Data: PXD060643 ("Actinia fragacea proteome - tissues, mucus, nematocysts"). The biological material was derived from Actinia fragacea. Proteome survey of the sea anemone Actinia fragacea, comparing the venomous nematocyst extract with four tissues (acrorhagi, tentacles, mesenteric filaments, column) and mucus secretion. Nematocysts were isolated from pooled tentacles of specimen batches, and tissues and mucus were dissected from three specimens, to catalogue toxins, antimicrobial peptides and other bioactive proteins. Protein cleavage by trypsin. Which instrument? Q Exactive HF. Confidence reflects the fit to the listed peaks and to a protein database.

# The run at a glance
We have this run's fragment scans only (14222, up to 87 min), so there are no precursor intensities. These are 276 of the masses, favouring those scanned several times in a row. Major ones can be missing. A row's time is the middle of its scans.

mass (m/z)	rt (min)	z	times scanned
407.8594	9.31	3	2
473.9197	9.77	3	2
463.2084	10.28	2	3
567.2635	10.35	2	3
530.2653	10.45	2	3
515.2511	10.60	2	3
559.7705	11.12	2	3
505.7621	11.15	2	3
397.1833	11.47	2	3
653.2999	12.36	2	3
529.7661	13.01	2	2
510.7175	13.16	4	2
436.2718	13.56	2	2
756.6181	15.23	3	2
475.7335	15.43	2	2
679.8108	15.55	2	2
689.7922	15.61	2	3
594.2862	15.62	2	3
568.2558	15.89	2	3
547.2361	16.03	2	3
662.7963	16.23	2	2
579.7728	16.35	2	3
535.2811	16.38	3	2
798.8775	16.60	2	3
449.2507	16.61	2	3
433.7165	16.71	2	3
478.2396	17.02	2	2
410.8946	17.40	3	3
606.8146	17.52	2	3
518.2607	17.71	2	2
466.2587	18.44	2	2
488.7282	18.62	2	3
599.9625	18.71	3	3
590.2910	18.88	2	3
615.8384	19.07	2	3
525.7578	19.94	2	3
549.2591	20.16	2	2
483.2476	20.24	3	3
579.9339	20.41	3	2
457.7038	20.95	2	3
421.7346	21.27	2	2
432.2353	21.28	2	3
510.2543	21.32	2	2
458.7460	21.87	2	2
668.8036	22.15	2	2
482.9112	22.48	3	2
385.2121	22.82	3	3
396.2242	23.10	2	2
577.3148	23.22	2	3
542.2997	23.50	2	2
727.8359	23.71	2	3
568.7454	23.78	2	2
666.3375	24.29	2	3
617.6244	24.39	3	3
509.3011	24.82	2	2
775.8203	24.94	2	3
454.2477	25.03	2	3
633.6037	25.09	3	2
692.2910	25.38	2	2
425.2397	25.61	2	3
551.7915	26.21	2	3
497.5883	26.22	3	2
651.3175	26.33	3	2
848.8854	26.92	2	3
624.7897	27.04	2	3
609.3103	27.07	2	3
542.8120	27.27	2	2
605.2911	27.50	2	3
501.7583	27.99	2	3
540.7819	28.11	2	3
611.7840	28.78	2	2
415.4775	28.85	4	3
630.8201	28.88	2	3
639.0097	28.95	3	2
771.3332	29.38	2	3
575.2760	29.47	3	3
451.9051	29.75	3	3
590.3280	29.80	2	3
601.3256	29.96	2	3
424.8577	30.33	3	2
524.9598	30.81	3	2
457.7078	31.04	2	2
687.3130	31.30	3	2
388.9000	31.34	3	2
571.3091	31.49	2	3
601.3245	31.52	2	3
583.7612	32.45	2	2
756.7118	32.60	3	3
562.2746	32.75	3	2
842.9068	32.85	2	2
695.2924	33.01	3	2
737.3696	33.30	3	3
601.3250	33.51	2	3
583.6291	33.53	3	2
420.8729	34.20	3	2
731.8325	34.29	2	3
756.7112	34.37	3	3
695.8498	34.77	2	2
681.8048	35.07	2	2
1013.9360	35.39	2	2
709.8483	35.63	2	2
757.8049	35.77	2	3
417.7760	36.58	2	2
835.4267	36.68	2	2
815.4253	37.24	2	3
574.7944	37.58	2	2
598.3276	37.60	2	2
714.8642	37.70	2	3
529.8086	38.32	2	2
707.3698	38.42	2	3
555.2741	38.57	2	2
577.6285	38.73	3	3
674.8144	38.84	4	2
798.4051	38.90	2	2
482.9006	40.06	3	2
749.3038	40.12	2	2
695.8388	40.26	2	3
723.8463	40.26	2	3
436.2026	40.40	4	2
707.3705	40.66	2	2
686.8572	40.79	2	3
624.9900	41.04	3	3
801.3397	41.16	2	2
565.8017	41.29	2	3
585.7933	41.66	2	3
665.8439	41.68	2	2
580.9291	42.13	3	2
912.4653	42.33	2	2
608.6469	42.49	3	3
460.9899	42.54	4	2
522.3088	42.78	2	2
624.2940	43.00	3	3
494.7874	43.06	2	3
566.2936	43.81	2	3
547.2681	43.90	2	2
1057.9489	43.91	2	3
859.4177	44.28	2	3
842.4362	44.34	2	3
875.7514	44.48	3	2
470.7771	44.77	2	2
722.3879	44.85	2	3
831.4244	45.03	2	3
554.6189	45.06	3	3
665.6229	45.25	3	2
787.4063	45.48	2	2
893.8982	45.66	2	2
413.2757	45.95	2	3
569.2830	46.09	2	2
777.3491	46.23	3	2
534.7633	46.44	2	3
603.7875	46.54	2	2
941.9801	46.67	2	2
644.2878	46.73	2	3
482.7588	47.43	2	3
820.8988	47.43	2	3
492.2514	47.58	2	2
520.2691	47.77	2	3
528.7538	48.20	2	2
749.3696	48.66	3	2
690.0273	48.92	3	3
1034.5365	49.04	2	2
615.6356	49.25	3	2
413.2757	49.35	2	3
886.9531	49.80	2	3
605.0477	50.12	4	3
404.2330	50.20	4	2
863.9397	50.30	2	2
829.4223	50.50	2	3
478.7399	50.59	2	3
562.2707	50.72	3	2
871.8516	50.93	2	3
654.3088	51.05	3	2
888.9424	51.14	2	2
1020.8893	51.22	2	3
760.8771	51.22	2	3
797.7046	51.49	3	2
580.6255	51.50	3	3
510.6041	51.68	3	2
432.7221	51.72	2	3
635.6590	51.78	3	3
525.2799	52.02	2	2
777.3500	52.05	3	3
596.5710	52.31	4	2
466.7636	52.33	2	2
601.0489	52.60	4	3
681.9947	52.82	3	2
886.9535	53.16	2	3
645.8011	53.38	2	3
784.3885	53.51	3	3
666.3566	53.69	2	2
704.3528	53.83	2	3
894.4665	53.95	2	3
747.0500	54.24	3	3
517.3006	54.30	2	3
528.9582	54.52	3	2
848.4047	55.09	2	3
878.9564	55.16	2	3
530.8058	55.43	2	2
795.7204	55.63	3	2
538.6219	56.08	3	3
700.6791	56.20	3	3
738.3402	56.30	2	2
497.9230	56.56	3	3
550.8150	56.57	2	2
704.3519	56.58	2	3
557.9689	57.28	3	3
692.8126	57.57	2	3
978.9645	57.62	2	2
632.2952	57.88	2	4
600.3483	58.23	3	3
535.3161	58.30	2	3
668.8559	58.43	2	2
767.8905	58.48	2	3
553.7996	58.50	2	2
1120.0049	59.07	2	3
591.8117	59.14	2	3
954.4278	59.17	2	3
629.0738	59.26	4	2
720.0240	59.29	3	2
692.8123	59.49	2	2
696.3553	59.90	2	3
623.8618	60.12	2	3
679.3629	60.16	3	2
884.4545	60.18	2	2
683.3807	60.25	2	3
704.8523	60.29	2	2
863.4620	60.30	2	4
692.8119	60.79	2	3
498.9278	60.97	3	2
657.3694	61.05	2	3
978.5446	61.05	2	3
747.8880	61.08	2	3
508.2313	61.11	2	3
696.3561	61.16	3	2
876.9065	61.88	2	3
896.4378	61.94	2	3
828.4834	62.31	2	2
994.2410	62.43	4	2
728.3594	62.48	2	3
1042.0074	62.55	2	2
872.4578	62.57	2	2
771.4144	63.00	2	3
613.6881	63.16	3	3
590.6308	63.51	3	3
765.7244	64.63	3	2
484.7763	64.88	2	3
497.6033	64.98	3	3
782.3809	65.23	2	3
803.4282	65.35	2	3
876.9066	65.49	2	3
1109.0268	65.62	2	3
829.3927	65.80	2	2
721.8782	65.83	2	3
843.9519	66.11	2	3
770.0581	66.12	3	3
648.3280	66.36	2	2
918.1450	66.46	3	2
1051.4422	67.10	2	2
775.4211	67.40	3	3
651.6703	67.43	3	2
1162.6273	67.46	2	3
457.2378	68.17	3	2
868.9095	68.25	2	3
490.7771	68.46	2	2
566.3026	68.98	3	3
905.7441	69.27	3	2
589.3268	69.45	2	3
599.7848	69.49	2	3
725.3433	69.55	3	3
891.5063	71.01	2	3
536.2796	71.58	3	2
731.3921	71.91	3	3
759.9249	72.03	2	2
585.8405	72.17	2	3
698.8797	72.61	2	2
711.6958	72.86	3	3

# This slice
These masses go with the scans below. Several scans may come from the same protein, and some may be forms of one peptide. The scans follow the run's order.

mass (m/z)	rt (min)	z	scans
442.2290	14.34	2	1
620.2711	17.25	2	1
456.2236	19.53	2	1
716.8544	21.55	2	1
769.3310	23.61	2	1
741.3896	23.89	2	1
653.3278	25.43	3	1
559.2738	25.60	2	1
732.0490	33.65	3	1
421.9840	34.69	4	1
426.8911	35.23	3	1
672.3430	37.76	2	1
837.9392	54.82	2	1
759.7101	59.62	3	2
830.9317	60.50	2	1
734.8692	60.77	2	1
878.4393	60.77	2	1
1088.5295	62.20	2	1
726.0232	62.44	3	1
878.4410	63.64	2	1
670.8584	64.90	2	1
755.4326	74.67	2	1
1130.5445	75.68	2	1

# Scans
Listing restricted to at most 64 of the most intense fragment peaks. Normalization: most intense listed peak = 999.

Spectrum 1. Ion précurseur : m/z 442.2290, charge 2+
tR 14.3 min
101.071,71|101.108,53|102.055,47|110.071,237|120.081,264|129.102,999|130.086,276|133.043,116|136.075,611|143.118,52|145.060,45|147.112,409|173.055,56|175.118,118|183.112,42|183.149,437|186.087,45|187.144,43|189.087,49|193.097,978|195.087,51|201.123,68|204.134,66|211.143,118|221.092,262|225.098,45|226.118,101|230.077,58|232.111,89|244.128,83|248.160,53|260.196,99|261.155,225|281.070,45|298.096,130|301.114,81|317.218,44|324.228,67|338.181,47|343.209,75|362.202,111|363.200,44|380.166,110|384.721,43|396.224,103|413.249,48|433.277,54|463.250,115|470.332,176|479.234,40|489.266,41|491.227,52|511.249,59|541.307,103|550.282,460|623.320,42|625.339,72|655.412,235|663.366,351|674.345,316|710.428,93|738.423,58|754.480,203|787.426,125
Top candidate: GYLSTTNK
Posterior probability: 0.99
Runners-up: none
Protein: Neural cell adhesion molecule 2-like isoform X1 (LOC116303033, A0A6P8IN98, Actinia tenebrosa)
Fragment assignments: 101.108 K immonium, 129.102 y1-H2O, 130.086 y1-NH3, 136.075 Y immonium, 147.112 y1, 193.097 a2, 221.092 b2, 244.128 y2-NH3, 261.155 y2, 362.202 y3, 463.250 y4, 550.282 y5, 663.366 y6

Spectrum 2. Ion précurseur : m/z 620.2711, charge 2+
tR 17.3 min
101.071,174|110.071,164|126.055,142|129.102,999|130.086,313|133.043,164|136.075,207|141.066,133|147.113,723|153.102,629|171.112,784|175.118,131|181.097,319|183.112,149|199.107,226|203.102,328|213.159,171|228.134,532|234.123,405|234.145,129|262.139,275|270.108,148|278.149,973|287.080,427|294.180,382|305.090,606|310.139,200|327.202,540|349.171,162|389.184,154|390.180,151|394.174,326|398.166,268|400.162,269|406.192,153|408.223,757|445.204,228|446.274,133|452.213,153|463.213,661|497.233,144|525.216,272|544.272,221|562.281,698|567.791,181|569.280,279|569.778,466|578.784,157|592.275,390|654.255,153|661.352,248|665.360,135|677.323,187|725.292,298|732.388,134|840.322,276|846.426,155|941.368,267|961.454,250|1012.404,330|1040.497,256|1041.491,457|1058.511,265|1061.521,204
Top candidate: GAVATDAEMC(cam)SK
Posterior probability: 0.99
Runners-up: none
Protein: Glutathione hydrolase 1 proenzyme-like (LOC116294740, A0A6P8I069, Actinia tenebrosa)
Fragment assignments: 101.071 a2, 129.102 y1-H2O, 130.086 y1-NH3, 133.043 C(cam) immonium, 147.113 y1, 228.134 b3, 234.145 y2, 394.174 y3, 497.233 b6-H2O, 525.216 y4, 654.255 y5, 725.292 y6, 840.322 y7, 941.368 y8, 1012.404 y9

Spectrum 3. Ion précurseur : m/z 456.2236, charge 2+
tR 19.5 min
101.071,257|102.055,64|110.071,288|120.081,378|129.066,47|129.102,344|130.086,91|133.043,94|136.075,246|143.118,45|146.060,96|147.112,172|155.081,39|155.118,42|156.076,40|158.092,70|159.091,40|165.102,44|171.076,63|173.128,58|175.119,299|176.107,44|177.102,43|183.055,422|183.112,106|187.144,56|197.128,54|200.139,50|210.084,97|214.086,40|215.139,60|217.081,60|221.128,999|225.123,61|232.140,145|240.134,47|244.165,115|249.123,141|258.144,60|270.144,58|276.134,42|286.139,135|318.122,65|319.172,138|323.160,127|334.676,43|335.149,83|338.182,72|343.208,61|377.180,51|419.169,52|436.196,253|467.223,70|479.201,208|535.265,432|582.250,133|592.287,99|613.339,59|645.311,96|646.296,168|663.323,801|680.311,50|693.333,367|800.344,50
Top candidate: TFQVTC(cam)R
Posterior probability: 0.99
Runners-up: none
Protein: Neural cell adhesion molecule 2-like isoform X1 (LOC116303033, A0A6P8IN98, Actinia tenebrosa)
Fragment assignments: 101.071 Q immonium, 120.081 F immonium, 133.043 C(cam) immonium, 158.092 y1-NH3, 175.119 y1, 221.128 a2, 249.123 b2, 276.134 int FQ, 318.122 y2-NH3, 323.160 y5-H2O++, 335.149 y2, 377.180 b3, 419.169 y3-NH3, 436.196 y3, 535.265 y4, 645.311 y5-H2O, 646.296 y5-NH3, 663.323 y5

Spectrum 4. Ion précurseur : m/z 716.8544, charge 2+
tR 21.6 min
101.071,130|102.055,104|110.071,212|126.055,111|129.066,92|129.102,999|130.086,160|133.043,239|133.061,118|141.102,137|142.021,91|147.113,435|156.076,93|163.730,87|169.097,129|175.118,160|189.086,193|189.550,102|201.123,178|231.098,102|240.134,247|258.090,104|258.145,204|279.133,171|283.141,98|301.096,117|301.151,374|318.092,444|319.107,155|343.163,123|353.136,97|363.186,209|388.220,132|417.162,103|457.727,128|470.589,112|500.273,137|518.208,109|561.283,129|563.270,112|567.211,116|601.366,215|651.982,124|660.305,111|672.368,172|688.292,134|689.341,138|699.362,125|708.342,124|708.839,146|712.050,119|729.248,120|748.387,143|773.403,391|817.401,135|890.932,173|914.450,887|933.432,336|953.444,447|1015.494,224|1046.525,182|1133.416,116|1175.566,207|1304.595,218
Top candidate: KEEIC(cam)PLAESEK
Posterior probability: 0.99
Runners-up: none
Protein: Uncharacterized protein DDB_G0290587-like (LOC116289147, A0A6P8H9N7, Actinia tenebrosa)
Fragment assignments: 102.055 E immonium, 129.102 y1-H2O, 130.086 y1-NH3, 133.043 C(cam) immonium, 147.113 y1, 240.134 b2-H2O, 258.145 b2, 363.186 y3, 417.162 int AESE, 500.273 b4, 563.270 y5, 660.305 b5, 708.342 parent-NH3++, 708.839 parent-NH3++ isotope, 773.403 y7, 933.432 y8, 1046.525 y9, 1175.566 y10, 1304.595 y11

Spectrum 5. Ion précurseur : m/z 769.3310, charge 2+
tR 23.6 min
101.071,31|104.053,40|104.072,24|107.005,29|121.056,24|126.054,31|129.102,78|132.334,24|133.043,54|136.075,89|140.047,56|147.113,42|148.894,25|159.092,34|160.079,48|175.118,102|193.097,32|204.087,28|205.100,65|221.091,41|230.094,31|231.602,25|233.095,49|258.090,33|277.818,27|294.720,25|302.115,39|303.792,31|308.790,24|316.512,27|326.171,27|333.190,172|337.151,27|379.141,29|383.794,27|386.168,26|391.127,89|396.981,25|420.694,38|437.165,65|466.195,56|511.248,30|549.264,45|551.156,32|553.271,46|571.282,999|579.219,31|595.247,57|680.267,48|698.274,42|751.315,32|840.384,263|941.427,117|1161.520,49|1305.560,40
Top candidate: MTSGGYTPGDPPSDR
Posterior probability: 0.90
Runners-up: none
Protein: Uncharacterized protein LOC116307851 (LOC116307851, A0A6P8J899, Actinia tenebrosa)
Fragment assignments: 104.053 M immonium, 136.075 Y immonium, 175.118 y1, 193.097 int GY-CO, 205.100 a2, 221.091 int GY, 233.095 b2, 302.115 b3-H2O, 420.694 y8++, 553.271 y5-H2O, 571.282 y5, 579.219 b6-H2O, 680.267 b7-H2O, 698.274 b7, 840.384 y8, 941.427 y9, 1161.520 y11, 1305.560 y13

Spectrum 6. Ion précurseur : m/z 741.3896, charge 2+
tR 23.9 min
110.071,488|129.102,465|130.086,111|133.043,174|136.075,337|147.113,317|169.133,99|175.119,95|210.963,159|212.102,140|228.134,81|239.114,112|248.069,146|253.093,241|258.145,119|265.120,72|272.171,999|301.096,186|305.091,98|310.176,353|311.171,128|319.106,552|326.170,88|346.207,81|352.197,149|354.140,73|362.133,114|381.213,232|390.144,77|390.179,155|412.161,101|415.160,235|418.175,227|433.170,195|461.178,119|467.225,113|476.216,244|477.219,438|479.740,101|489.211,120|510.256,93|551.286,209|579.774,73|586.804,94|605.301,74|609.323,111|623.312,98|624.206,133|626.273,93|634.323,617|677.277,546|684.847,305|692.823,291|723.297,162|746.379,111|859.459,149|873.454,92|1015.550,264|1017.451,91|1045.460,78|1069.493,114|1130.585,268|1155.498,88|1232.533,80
Top candidate: ITHDGVLHVEAYK
Posterior probability: 0.99
Runners-up: none
Protein: Heat shock protein homolog (LOC116303828, A0A6P8ISI5, Actinia tenebrosa)
Fragment assignments: 110.071 H immonium, 129.102 y1-H2O, 130.086 y1-NH3, 136.075 Y immonium, 147.113 y1, 310.176 y2, 352.197 b3, 354.140 int THD, 381.213 y3, 467.225 b4, 510.256 y4, 551.286 b10++, 586.804 b11++, 605.301 b6-H2O, 609.323 y5, 623.312 b6, 634.323 y11++, 684.847 y12++, 746.379 y6, 859.459 y7, 873.454 b8, 1015.550 y9, 1130.585 y10

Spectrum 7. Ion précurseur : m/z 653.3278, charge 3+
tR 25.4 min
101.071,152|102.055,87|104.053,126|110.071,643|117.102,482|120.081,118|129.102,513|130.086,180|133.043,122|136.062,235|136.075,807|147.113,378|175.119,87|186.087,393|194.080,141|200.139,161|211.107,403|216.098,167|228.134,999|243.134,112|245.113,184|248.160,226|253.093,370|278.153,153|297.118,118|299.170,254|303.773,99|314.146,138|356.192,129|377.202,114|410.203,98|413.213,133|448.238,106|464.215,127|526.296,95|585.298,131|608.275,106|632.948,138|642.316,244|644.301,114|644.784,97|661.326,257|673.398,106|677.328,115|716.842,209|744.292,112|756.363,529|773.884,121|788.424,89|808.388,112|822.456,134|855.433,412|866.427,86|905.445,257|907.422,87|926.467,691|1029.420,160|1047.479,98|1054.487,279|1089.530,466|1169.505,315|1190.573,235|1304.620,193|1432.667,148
Top candidate: VQANLGANTYAVNGHAETK
Posterior probability: 0.99
Runners-up: none
Protein: Transcription factor BTF3 (LOC116303855, A0A6P8ISQ4, Actinia tenebrosa)
Fragment assignments: 101.071 Q immonium, 102.055 E immonium, 110.071 H immonium, 129.102 y1-H2O, 130.086 y1-NH3, 136.075 Y immonium, 147.113 y1, 186.087 int AN, 200.139 a2, 211.107 b2-NH3, 216.098 int NT, 228.134 b2, 248.160 y2, 299.170 b3, 314.146 int QAN, 356.192 int ANLG, 377.202 y3, 413.213 b4, 448.238 y4, 526.296 b5, 585.298 y5, 642.316 y6, 644.301 y12-NH3++, 716.842 y14++, 756.363 y7, 855.433 y8, 926.467 y9, 1089.530 y10, 1190.573 y11, 1304.620 y12, 1432.667 y14

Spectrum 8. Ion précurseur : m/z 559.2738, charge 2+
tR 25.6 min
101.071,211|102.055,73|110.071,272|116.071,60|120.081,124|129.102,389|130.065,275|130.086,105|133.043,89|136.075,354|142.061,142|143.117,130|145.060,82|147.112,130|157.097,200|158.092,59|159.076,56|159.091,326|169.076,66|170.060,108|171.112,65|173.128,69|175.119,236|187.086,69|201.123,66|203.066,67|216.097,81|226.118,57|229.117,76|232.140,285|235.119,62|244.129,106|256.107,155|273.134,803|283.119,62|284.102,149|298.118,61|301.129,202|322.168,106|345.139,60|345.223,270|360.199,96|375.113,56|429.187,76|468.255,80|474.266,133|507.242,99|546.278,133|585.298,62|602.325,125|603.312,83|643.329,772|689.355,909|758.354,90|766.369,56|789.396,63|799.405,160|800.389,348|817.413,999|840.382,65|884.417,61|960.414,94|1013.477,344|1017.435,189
Top candidate: NWQSQELGR
Posterior probability: 0.99
Runners-up: none
Protein: Neural cell adhesion molecule 2-like isoform X1 (LOC116303033, A0A6P8IN98, Actinia tenebrosa)
Fragment assignments: 101.071 Q immonium, 102.055 E immonium, 143.117 int LG-CO, 158.092 y1-NH3, 159.091 W immonium, 171.112 int LG, 175.119 y1, 216.097 int QS, 232.140 y2, 273.134 a2, 283.119 b2-H2O, 284.102 b2-NH3, 301.129 b2, 345.139 int SQE, 345.223 y3, 429.187 b3, 474.266 y4, 585.298 y5-NH3, 602.325 y5, 689.355 y6, 799.405 y7-H2O, 800.389 y7-NH3, 817.413 y7

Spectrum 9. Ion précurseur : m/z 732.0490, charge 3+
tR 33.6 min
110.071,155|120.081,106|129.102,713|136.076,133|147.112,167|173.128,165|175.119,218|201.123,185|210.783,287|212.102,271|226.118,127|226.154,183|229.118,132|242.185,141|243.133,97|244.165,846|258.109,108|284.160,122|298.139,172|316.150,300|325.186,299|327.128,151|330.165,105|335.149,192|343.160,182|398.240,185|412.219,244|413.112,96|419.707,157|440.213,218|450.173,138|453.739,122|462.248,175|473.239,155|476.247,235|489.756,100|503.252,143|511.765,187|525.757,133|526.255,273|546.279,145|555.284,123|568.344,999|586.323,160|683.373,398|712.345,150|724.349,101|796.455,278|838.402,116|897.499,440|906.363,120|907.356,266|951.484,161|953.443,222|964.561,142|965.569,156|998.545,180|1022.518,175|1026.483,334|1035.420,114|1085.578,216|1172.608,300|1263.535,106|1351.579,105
Top candidate: LKHEDTNLASSTTLDPNIPK
Posterior probability: 0.99
Runners-up: none
Protein: Beta-arrestin-1-like isoform X1 (LOC116300307, A0A6P8IEZ3, Actinia tenebrosa)
Fragment assignments: 110.071 H immonium, 129.102 y1-H2O, 147.112 y1, 201.123 int LD-CO, 212.102 int PN, 226.154 y2-H2O, 229.118 int LD, 242.185 b2, 244.165 y2, 325.186 int PNI, 327.128 int DPN, 330.165 int TLD, 419.707 b7++, 440.213 int LDPN, 476.247 b8++, 503.252 b9-NH3++, 511.765 b9++, 546.279 b10-H2O++, 555.284 b10++, 568.344 y5, 683.373 y6, 796.455 y7, 838.402 b7, 897.499 y8, 951.484 b8, 998.545 y9, 1022.518 b9, 1085.578 y10, 1172.608 y11

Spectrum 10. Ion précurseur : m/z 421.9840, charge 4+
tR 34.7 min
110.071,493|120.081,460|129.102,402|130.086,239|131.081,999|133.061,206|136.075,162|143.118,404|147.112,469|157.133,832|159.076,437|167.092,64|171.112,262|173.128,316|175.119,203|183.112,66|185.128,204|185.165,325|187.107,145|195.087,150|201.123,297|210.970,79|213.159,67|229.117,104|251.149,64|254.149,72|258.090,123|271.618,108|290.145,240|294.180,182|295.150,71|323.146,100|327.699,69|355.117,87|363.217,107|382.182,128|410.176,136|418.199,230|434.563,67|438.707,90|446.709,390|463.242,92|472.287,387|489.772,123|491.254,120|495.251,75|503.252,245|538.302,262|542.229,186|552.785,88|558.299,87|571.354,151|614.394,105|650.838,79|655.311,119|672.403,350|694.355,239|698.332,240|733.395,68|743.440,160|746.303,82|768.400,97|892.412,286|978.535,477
Top candidate: AILSGGAHPLLLHDDR
Posterior probability: 0.99
Runners-up: none
Protein: Uncharacterized protein LOC116307851 (LOC116307851, A0A6P8J899, Actinia tenebrosa)
Fragment assignments: 110.071 H immonium, 157.133 a2, 175.119 y1, 185.128 b2, 271.618 y4++, 290.145 y2, 323.146 int GGAH, 463.242 y13+++, 489.772 y8++, 542.229 y4, 558.299 y9++, 650.838 y12++, 655.311 y5, 694.355 y13++, 768.400 y6, 978.535 y8

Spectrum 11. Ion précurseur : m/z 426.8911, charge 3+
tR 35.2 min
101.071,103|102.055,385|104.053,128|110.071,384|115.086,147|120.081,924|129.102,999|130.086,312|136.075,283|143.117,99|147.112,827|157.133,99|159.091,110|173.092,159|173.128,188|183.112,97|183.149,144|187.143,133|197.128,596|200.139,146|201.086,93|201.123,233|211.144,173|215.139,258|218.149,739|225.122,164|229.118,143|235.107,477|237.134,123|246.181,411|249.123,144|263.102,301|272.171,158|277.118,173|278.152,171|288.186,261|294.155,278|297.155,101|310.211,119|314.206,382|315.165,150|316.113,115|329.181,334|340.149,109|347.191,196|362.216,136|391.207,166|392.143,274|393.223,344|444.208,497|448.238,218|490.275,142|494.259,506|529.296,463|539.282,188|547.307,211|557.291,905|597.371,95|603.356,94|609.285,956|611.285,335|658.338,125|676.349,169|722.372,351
Top candidate: KADEIIDFEAK
Posterior probability: 0.99
Runners-up: none
Protein: Endothelin-converting enzyme 1-like (LOC116300271, A0A6P8IE76, Actinia tenebrosa)
Fragment assignments: 102.055 E immonium, 120.081 F immonium, 129.102 y1-H2O, 130.086 y1-NH3, 147.112 y1, 173.092 int EA-CO, 183.112 b2-NH3, 200.139 b2, 201.086 int EA, 201.123 y2-NH3, 218.149 y2, 229.118 int ID, 235.107 int DF-CO, 249.123 int FE-CO, 263.102 int DF, 277.118 int FE, 297.155 b3-H2O, 315.165 b3, 316.113 int ADE, 329.181 y3-H2O, 347.191 y3, 392.143 int DFE, 444.208 b4, 494.259 y4, 529.296 a5, 539.282 b5-H2O, 557.291 b5, 609.285 y5, 722.372 y6

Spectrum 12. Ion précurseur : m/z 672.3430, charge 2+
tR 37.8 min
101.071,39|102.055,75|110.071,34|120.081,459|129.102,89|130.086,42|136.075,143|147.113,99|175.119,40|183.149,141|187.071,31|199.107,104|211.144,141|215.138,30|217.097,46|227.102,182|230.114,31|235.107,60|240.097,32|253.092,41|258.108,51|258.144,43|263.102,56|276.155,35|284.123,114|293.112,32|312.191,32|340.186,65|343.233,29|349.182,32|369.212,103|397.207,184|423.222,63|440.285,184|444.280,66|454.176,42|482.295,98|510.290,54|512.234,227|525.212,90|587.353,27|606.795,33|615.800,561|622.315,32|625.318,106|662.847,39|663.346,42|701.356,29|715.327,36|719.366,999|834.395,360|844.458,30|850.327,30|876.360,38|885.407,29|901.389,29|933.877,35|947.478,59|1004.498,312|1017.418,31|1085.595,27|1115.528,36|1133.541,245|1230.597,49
Top candidate: LPEGIDPSSVSSR
Posterior probability: 0.99
Runners-up: none
Protein: Heat shock protein homolog (LOC116303828, A0A6P8ISI5, Actinia tenebrosa)
Fragment assignments: 102.055 E immonium, 175.119 y1, 183.149 a2, 187.071 int EG, 199.107 int PE-CO, 211.144 b2, 227.102 int PE, 284.123 int PEG, 312.191 a3, 340.186 b3, 349.182 y3, 369.212 a4, 397.207 b4, 482.295 a5, 510.290 b5, 512.234 int PEGID, 606.795 y12-H2O++, 615.800 y12++, 622.315 y6, 625.318 b6, 701.356 y7-H2O, 719.366 y7, 834.395 y8, 947.478 y9, 1004.498 y10, 1115.528 y11-H2O, 1133.541 y11, 1230.597 y12

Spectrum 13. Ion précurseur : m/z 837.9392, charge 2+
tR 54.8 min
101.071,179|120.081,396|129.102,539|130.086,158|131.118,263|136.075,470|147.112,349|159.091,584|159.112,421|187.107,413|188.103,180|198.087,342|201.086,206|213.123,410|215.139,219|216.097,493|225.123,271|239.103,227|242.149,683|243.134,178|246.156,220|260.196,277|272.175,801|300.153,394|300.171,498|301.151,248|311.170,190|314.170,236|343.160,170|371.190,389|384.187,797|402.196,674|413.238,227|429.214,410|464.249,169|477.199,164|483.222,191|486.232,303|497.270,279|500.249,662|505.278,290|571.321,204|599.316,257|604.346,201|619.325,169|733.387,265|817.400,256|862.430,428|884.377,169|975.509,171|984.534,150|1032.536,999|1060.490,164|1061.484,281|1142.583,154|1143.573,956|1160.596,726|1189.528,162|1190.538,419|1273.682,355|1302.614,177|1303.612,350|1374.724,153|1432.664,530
Top candidate: SVNTIQGIEEVNMIK
Posterior probability: 0.99
Runners-up: none
Protein: Transcription factor BTF3 (LOC116303855, A0A6P8ISQ4, Actinia tenebrosa)
Fragment assignments: 101.071 Q immonium, 129.102 y1-H2O, 130.086 y1-NH3, 147.112 y1, 159.112 a2, 187.107 b2, 260.196 y2, 300.153 int GIE, 301.151 b3, 343.160 int EVN, 384.187 b4-H2O, 402.196 b4, 497.270 b5-H2O, 505.278 y4, 604.346 y5, 733.387 y6, 862.430 y7, 975.509 y8, 1032.536 y9, 1142.583 y10-H2O, 1143.573 y10-NH3, 1160.596 y10, 1273.682 y11, 1374.724 y12

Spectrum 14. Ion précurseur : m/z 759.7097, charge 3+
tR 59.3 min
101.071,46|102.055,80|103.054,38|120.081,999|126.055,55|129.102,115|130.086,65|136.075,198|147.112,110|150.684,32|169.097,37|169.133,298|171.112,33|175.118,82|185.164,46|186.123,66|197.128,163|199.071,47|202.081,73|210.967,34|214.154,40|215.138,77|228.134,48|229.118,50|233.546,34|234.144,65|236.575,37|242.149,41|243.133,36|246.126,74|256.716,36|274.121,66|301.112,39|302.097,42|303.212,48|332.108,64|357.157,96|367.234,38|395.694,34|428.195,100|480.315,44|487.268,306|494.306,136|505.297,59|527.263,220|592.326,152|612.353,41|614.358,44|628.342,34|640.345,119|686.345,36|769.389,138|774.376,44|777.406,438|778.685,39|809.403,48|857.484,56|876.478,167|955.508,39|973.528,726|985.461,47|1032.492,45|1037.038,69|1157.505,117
Top candidate: C(cam)PVAVLESEDGFPVGQSGTLSK
Posterior probability: 0.99
Runners-up: none
Protein: Beta-arrestin-1-like isoform X1 (LOC116300307, A0A6P8IEZ3, Actinia tenebrosa)
Fragment assignments: 101.071 Q immonium, 102.055 E immonium, 120.081 F immonium, 129.102 y1-H2O, 130.086 y1-NH3, 147.112 y1, 169.133 int PV-CO, 171.112 int VA, 197.128 int PV, 215.138 int TL, 234.144 y2, 243.133 int LE, 302.097 int EDG, 332.108 int SED, 357.157 b3, 367.234 int PVAV, 428.195 b4, 480.315 int PVAVL, 487.268 y10++, 505.297 y5, 527.263 b5, 592.326 y6, 612.353 a6, 640.345 b6, 769.389 b7, 777.406 y8, 876.478 y9, 955.508 y10-H2O, 973.528 y10, 985.461 b9, 1157.505 b11

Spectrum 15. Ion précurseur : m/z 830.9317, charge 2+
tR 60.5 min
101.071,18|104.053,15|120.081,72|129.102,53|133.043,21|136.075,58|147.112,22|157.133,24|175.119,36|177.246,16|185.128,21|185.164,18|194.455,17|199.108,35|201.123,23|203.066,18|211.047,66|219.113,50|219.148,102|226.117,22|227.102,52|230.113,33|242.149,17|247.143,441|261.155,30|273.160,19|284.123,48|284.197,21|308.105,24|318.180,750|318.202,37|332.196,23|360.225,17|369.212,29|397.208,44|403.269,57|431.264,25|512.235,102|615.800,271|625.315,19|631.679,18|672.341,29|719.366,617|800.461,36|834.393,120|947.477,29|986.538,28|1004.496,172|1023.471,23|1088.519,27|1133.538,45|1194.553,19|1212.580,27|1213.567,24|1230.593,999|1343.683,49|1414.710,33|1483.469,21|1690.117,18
Relative to scan 12, the neutral mass is about 317.18 Da heavier. Shared peaks include that scan's y1, y7, y8, y9, y10, y11, y12 and y12++.
Top candidate: VFALPEGIDPSSVSSR
Posterior probability: 0.99
Runners-up: none
Protein: Heat shock protein homolog (LOC116303828, A0A6P8ISI5, Actinia tenebrosa)
Fragment assignments: 120.081 F immonium, 157.133 int AL-CO, 175.119 y1, 185.128 int AL, 199.108 int PE-CO, 219.113 int FA, 219.148 a2, 227.102 int PE, 247.143 b2, 284.123 int PEG, 318.180 b3, 332.196 int FAL, 397.208 int LPEG, 403.269 a4, 431.264 b4, 512.235 int PEGID, 615.800 y12++, 672.341 y13++, 719.366 y7, 834.393 y8, 947.477 y9, 1004.496 y10, 1133.538 y11, 1212.580 y12-H2O, 1213.567 y12-NH3, 1230.593 y12, 1343.683 y13, 1414.710 y14

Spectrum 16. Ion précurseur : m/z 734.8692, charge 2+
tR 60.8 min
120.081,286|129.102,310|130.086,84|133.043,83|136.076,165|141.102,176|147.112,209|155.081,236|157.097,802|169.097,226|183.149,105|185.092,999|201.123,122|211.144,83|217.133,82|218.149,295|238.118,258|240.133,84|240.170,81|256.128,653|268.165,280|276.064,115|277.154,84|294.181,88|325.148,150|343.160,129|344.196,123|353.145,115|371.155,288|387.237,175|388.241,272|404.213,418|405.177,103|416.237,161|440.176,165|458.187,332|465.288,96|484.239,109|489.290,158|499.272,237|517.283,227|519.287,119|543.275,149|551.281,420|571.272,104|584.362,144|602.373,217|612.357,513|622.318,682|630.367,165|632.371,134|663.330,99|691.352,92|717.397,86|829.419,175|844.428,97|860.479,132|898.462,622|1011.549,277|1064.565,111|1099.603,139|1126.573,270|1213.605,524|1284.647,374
Top candidate: SPASDLYIAFGEAK
Posterior probability: 0.99
Runners-up: none
Protein: Nascent polypeptide-associated complex subunit alpha-like (LOC116299275, A0A6P8ICY4, Actinia tenebrosa)
Fragment assignments: 120.081 F immonium, 129.102 y1-H2O, 130.086 y1-NH3, 136.076 Y immonium, 141.102 int PA-CO, 147.112 y1, 157.097 a2, 169.097 int PA, 185.092 b2, 201.123 y2-NH3, 218.149 y2, 238.118 b3-H2O, 256.128 b3, 277.154 int LY, 325.148 b4-H2O, 343.160 b4, 371.155 int PASD, 404.213 y4, 405.177 int AFGE, 440.176 b5-H2O, 458.187 b5, 484.239 int PASDL, 543.275 a6, 551.281 y5, 571.272 b6, 622.318 y6, 691.352 y13++, 717.397 y7-H2O, 898.462 y8, 1011.549 y9, 1126.573 y10, 1213.605 y11, 1284.647 y12

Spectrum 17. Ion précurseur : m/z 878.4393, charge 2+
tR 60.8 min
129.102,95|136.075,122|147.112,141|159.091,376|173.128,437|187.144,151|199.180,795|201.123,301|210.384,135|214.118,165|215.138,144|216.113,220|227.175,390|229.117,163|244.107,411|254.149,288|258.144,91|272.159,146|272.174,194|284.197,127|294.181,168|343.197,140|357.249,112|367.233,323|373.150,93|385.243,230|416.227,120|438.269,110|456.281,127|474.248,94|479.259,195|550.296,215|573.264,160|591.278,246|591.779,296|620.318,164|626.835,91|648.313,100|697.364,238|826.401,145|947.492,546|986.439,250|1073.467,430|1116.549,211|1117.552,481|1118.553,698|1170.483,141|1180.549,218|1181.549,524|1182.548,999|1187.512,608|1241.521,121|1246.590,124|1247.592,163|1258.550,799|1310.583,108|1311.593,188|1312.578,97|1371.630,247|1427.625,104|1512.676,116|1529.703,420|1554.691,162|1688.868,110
Top candidate: IIGTLANSC(cam)EFANAFK
Posterior probability: 0.99
Runners-up: none
Protein: Endothelin-converting enzyme 1-like (LOC116300271, A0A6P8IE76, Actinia tenebrosa)
Fragment assignments: 129.102 y1-H2O, 147.112 y1, 199.180 a2, 227.175 b2, 254.149 int IGT-H2O, 272.159 int IGT, 284.197 b3, 294.181 y2, 343.197 int GTLA, 357.249 a4, 367.233 b4-H2O, 385.243 b4, 479.259 y4, 550.296 y5, 697.364 y6, 826.401 y7, 986.439 y8, 1073.467 y9, 1170.483 y10-NH3, 1187.512 y10, 1241.521 y11-NH3, 1258.550 y11, 1371.630 y12, 1512.676 y14-NH3, 1529.703 y14

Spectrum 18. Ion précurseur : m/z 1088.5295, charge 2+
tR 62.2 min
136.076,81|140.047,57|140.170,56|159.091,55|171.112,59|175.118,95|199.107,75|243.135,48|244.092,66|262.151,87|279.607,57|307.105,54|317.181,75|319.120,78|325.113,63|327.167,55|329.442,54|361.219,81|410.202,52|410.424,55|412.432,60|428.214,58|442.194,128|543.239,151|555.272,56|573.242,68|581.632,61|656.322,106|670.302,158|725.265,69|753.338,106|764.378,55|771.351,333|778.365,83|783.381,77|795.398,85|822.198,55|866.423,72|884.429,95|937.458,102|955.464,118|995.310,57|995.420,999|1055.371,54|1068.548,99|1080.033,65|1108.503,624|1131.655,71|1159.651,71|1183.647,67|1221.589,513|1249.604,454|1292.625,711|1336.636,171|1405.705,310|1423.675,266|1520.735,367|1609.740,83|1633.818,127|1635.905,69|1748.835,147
Top candidate: TPTQDLDIALLGC(cam)SSQDVSR
Posterior probability: 0.99
Runners-up: none
Protein: Heat shock protein homolog (LOC116303828, A0A6P8ISI5, Actinia tenebrosa)
Fragment assignments: 171.112 a2, 175.118 y1, 199.107 b2, 244.092 int QD, 262.151 y2, 327.167 int PTQ, 361.219 y3, 410.202 b4-H2O, 428.214 b4, 442.194 int PTQD, 543.239 b5, 555.272 int PTQDL, 656.322 b6, 670.302 int PTQDLD, 753.338 b7-H2O, 771.351 b7, 778.365 y7, 866.423 b8-H2O, 884.429 b8, 937.458 b9-H2O, 955.464 b9, 995.420 y9, 1068.548 b10, 1108.503 y10, 1221.589 y11, 1292.625 y12, 1405.705 y13, 1520.735 y14, 1633.818 y15, 1748.835 y16

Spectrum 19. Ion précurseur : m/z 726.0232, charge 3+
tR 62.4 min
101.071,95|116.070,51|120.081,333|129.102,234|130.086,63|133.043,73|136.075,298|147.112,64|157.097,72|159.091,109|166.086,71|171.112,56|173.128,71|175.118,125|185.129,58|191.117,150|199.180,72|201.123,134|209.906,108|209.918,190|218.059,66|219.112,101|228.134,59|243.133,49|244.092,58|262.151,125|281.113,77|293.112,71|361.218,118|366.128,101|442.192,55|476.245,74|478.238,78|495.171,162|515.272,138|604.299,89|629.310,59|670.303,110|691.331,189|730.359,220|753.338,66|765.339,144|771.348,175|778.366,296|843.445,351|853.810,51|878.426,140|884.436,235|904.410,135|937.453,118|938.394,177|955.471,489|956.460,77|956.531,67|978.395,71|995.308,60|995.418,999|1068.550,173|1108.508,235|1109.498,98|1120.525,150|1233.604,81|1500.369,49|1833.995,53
The same neutral mass as scan 18, in a different charge state and at about the same time. Shared peaks include scan 18's b9, b10, y1, y2, y3, y7, y9 and y10.
Top candidate: TPTQDLDIALLGC(cam)SSQDVSR
Posterior probability: 0.99
Runners-up: none
Protein: Heat shock protein homolog (LOC116303828, A0A6P8ISI5, Actinia tenebrosa)
Fragment assignments: 101.071 Q immonium, 133.043 C(cam) immonium, 171.112 a2, 175.118 y1, 185.129 int IA, 218.059 int GC(cam), 244.092 int QD, 262.151 y2, 361.218 y3, 442.192 int PTQD, 476.245 y4, 604.299 y5, 670.303 int PTQDLD, 691.331 y6, 753.338 b7-H2O, 771.348 b7, 778.366 y7, 884.436 b8, 937.453 b9-H2O, 938.394 y8, 955.471 b9, 978.395 y9-NH3, 995.418 y9, 1068.550 b10, 1108.508 y10

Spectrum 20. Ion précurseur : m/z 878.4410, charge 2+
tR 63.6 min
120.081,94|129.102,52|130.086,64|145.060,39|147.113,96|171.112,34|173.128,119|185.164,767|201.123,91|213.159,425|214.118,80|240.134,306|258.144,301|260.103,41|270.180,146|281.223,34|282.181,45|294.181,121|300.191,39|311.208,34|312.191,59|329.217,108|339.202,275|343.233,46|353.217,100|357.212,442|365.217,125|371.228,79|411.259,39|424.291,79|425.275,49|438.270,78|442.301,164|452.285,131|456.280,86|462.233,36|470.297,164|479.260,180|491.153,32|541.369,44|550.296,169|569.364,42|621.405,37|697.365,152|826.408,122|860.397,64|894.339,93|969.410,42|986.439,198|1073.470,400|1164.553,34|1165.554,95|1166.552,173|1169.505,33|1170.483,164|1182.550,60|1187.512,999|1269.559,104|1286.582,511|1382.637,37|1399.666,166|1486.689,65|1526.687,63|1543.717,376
Same precursor as scan 17, but 3 min later. Shared peaks include that scan's y2, y4, y5, y6, y7, y8, y9 and y10.
Top candidate: IIGTLANSC(cam)EFANAFK
Posterior probability: 0.50
Runners-up: IIGTALNSC(cam)EFANAFK - 0.45
These differ by one swap of neighbours.
Protein: Endothelin-converting enzyme 1-like (LOC116300271, A0A6P8IE76, Actinia tenebrosa), if the peptide is right
Fragment assignments (best match): 120.081 F immonium, 129.102 y1-H2O, 130.086 y1-NH3, 147.113 y1, 294.181 y2, 365.217 y3, 462.233 y4-NH3, 479.260 y4, 491.153 int NSC(cam)E, 541.369 a6, 550.296 y5, 569.364 b6, 697.365 y6, 826.408 y7, 969.410 y8-NH3, 986.439 y8, 1073.470 y9, 1169.505 y10-H2O, 1170.483 y10-NH3, 1187.512 y10

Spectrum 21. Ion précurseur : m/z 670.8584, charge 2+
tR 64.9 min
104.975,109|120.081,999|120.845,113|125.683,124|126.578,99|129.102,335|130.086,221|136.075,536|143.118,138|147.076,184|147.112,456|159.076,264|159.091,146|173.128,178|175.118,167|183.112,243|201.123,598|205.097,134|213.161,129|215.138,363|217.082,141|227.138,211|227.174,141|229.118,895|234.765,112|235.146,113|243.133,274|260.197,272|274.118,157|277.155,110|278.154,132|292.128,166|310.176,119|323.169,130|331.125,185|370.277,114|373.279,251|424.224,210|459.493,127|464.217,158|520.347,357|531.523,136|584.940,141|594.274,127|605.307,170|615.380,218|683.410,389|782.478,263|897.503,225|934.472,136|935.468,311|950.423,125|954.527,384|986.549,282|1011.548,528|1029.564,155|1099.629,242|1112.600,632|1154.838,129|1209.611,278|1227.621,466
Top candidate: IDTGGDVYFLLK
Posterior probability: 0.99
Runners-up: none
Protein: Uncharacterized protein LOC116307851 (LOC116307851, A0A6P8J899, Actinia tenebrosa)
Fragment assignments: 120.081 F immonium, 129.102 y1-H2O, 130.086 y1-NH3, 136.075 Y immonium, 147.112 y1, 159.076 int TG, 201.123 a2, 217.082 int DT, 227.174 int LL, 229.118 b2, 260.197 y2, 331.125 int DTGG, 373.279 y3, 424.224 int YFL, 520.347 y4, 605.307 y11-H2O++, 683.410 y5, 782.478 y6, 897.503 y7, 950.423 b9-H2O, 954.527 y8, 1011.548 y9, 1112.600 y10, 1209.611 y11-H2O, 1227.621 y11

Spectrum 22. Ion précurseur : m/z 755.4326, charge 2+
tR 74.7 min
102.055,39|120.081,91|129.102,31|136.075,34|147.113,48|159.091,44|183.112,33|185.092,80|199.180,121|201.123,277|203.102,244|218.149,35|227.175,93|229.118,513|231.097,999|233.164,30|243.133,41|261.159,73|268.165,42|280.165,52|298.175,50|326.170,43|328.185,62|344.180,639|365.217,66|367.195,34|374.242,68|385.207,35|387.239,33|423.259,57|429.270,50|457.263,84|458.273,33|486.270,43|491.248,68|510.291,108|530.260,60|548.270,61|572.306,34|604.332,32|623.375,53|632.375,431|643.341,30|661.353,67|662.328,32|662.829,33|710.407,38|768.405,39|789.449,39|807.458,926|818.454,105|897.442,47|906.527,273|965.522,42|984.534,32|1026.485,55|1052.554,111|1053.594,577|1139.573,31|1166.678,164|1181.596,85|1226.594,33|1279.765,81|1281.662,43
Top candidate: TELIFVPSLSYLK
Posterior probability: 0.99
Runners-up: none
Protein: Endothelin-converting enzyme 1-like (LOC116300271, A0A6P8IE76, Actinia tenebrosa)
Fragment assignments: 102.055 E immonium, 120.081 F immonium, 129.102 y1-H2O, 136.075 Y immonium, 147.113 y1, 183.112 int SL-H2O, 185.092 int PS, 199.180 int LI-CO, 201.123 int SL, 203.102 a2, 227.175 int LI, 231.097 b2, 233.164 int IF-CO, 243.133 int EL, 261.159 int IF, 280.165 int PSL-H2O, 298.175 int PSL, 326.170 b3-H2O, 344.180 b3, 374.242 int LIF, 385.207 int PSLS, 423.259 y3, 429.270 a4, 457.263 b4, 510.291 y4, 548.270 int PSLSY, 604.332 b5, 623.375 y5, 661.353 int PSLSYL, 710.407 y6, 789.449 y7-H2O, 807.458 y7, 906.527 y8, 1053.594 y9, 1166.678 y10, 1279.765 y11
Probably mixed in: ANPSLEEFIEGFR (2+), giving 768.405 y6, 897.442 y7, 1026.485 y8, 1139.573 y9, 1226.594 y10

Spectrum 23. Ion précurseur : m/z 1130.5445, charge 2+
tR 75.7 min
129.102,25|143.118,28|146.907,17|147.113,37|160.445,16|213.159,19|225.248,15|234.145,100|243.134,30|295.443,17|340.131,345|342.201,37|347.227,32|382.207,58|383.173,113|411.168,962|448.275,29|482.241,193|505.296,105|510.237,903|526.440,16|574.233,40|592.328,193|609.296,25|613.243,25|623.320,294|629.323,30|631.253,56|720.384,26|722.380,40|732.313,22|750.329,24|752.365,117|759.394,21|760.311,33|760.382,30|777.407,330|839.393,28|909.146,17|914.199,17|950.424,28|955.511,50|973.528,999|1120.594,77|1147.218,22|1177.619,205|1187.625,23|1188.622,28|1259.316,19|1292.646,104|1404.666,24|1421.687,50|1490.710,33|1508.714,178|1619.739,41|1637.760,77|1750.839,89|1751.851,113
Compared with scan 14, the neutral mass is about 17.03 Da lighter. The peaks in common include that scan's y1, y2, y5, y6, y8 and y10. Shifted by that mass: scan 14's b3 to 340.131, b4 to 411.168, b5 to 510.237, b6 to 623.320, b7 to 752.365.
Top candidate: C(pyrocam)PVAVLESEDGFPVGQSGTLSK
Posterior probability: 0.70
Runners-up: anything else - 0.30
Protein: Beta-arrestin-1-like isoform X1 (LOC116300307, A0A6P8IEZ3, Actinia tenebrosa), if the peptide is right
Fragment assignments: 129.102 y1-H2O, 147.113 y1, 213.159 int VL, 234.145 y2, 243.134 int LE, 340.131 b3, 342.201 int VLE, 347.227 y3, 382.207 int PVGQ, 383.173 a4, 411.168 b4, 448.275 y4, 482.241 a5, 505.296 y5, 510.237 b5, 592.328 y6, 623.320 b6, 720.384 y7, 752.365 b7, 759.394 y8-H2O, 760.382 y8-NH3, 777.407 y8, 839.393 b8, 950.424 b9-H2O, 955.511 y10-H2O, 973.528 y10, 1120.594 y11, 1177.619 y12, 1292.646 y13, 1404.666 y14-NH3, 1421.687 y14, 1490.710 y15-H2O, 1508.714 y15, 1619.739 y16-H2O, 1637.760 y16, 1750.839 y17, 1751.851 y17 isotope

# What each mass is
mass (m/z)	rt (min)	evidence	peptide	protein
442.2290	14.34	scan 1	GYLSTTNK	Neural cell adhesion molecule 2-like isoform X1 (A0A6P8IN98)
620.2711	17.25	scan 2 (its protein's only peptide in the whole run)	GAVATDAEMC(cam)SK	Glutathione hydrolase 1 proenzyme-like (A0A6P8I069) (rests on one peptide)
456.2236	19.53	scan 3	TFQVTC(cam)R	Neural cell adhesion molecule 2-like isoform X1 (A0A6P8IN98)
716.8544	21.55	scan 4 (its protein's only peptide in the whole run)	KEEIC(cam)PLAESEK	Uncharacterized protein DDB_G0290587-like (A0A6P8H9N7) (rests on one peptide)
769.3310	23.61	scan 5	MTSGGYTPGDPPSDR	Uncharacterized protein LOC116307851 (A0A6P8J899)
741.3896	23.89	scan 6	ITHDGVLHVEAYK	Heat shock protein homolog (A0A6P8ISI5)
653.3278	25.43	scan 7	VQANLGANTYAVNGHAETK	Transcription factor BTF3 (A0A6P8ISQ4)
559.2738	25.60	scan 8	NWQSQELGR	Neural cell adhesion molecule 2-like isoform X1 (A0A6P8IN98)
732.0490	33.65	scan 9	LKHEDTNLASSTTLDPNIPK	Beta-arrestin-1-like isoform X1 (A0A6P8IEZ3)
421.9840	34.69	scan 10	AILSGGAHPLLLHDDR	Uncharacterized protein LOC116307851 (A0A6P8J899)
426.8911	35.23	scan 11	KADEIIDFEAK	Endothelin-converting enzyme 1-like (A0A6P8IE76)
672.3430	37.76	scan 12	LPEGIDPSSVSSR	Heat shock protein homolog (A0A6P8ISI5)
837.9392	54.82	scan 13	SVNTIQGIEEVNMIK	Transcription factor BTF3 (A0A6P8ISQ4)
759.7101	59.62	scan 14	C(cam)PVAVLESEDGFPVGQSGTLSK	Beta-arrestin-1-like isoform X1 (A0A6P8IEZ3)
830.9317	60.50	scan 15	VFALPEGIDPSSVSSR	Heat shock protein homolog (A0A6P8ISI5)
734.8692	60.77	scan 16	SPASDLYIAFGEAK	Nascent polypeptide-associated complex subunit alpha-like (A0A6P8ICY4)
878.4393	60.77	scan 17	IIGTLANSC(cam)EFANAFK	Endothelin-converting enzyme 1-like (A0A6P8IE76)
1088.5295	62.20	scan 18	TPTQDLDIALLGC(cam)SSQDVSR	Heat shock protein homolog (A0A6P8ISI5)
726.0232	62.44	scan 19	TPTQDLDIALLGC(cam)SSQDVSR	Heat shock protein homolog (A0A6P8ISI5)
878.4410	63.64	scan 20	IIGTLANSC(cam)EFANAFK (uncertain)	Endothelin-converting enzyme 1-like (A0A6P8IE76), if the peptide is right
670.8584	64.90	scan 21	IDTGGDVYFLLK	Uncharacterized protein LOC116307851 (A0A6P8J899)
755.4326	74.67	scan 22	TELIFVPSLSYLK	Endothelin-converting enzyme 1-like (A0A6P8IE76)
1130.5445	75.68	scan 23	C(pyrocam)PVAVLESEDGFPVGQSGTLSK (uncertain)	Beta-arrestin-1-like isoform X1 (A0A6P8IEZ3), if the peptide is right

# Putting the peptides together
- Scans 1, 3 and 8: 3 peptides of Neural cell adhesion molecule 2-like isoform X1 (LOC116303033, A0A6P8IN98, Actinia tenebrosa). These scans cover residues 36-42, 149-157 and 270-277 of its 862 residues.
- Scans 5, 10 and 21: 3 peptides of Uncharacterized protein LOC116307851 (LOC116307851, A0A6P8J899, Actinia tenebrosa). These scans cover residues 108-119, 371-385 and 762-777 of its 1224 residues.
- Scans 6, 12, 15, 18 and 19: 4 peptides of Heat shock protein homolog (LOC116303828, A0A6P8ISI5, Actinia tenebrosa). These scans cover residues 52-100 of its 196 residues.
- Scans 7 and 13: 2 peptides of Transcription factor BTF3 (LOC116303855, A0A6P8ISQ4, Actinia tenebrosa). These scans cover residues 47-61 and 74-92 of its 157 residues.
- Scans 9 and 14: 2 peptides of Beta-arrestin-1-like isoform X1 (LOC116300307, A0A6P8IEZ3, Actinia tenebrosa). These scans cover residues 265-286 and 309-328 of its 436 residues. Scan 23 may belong here too.
- Scans 11, 17 and 22: 3 peptides of Endothelin-converting enzyme 1-like (LOC116300271, A0A6P8IE76, Actinia tenebrosa). These scans cover residues 281-291, 342-354 and 727-742 of its 765 residues. Scan 20 may belong here too.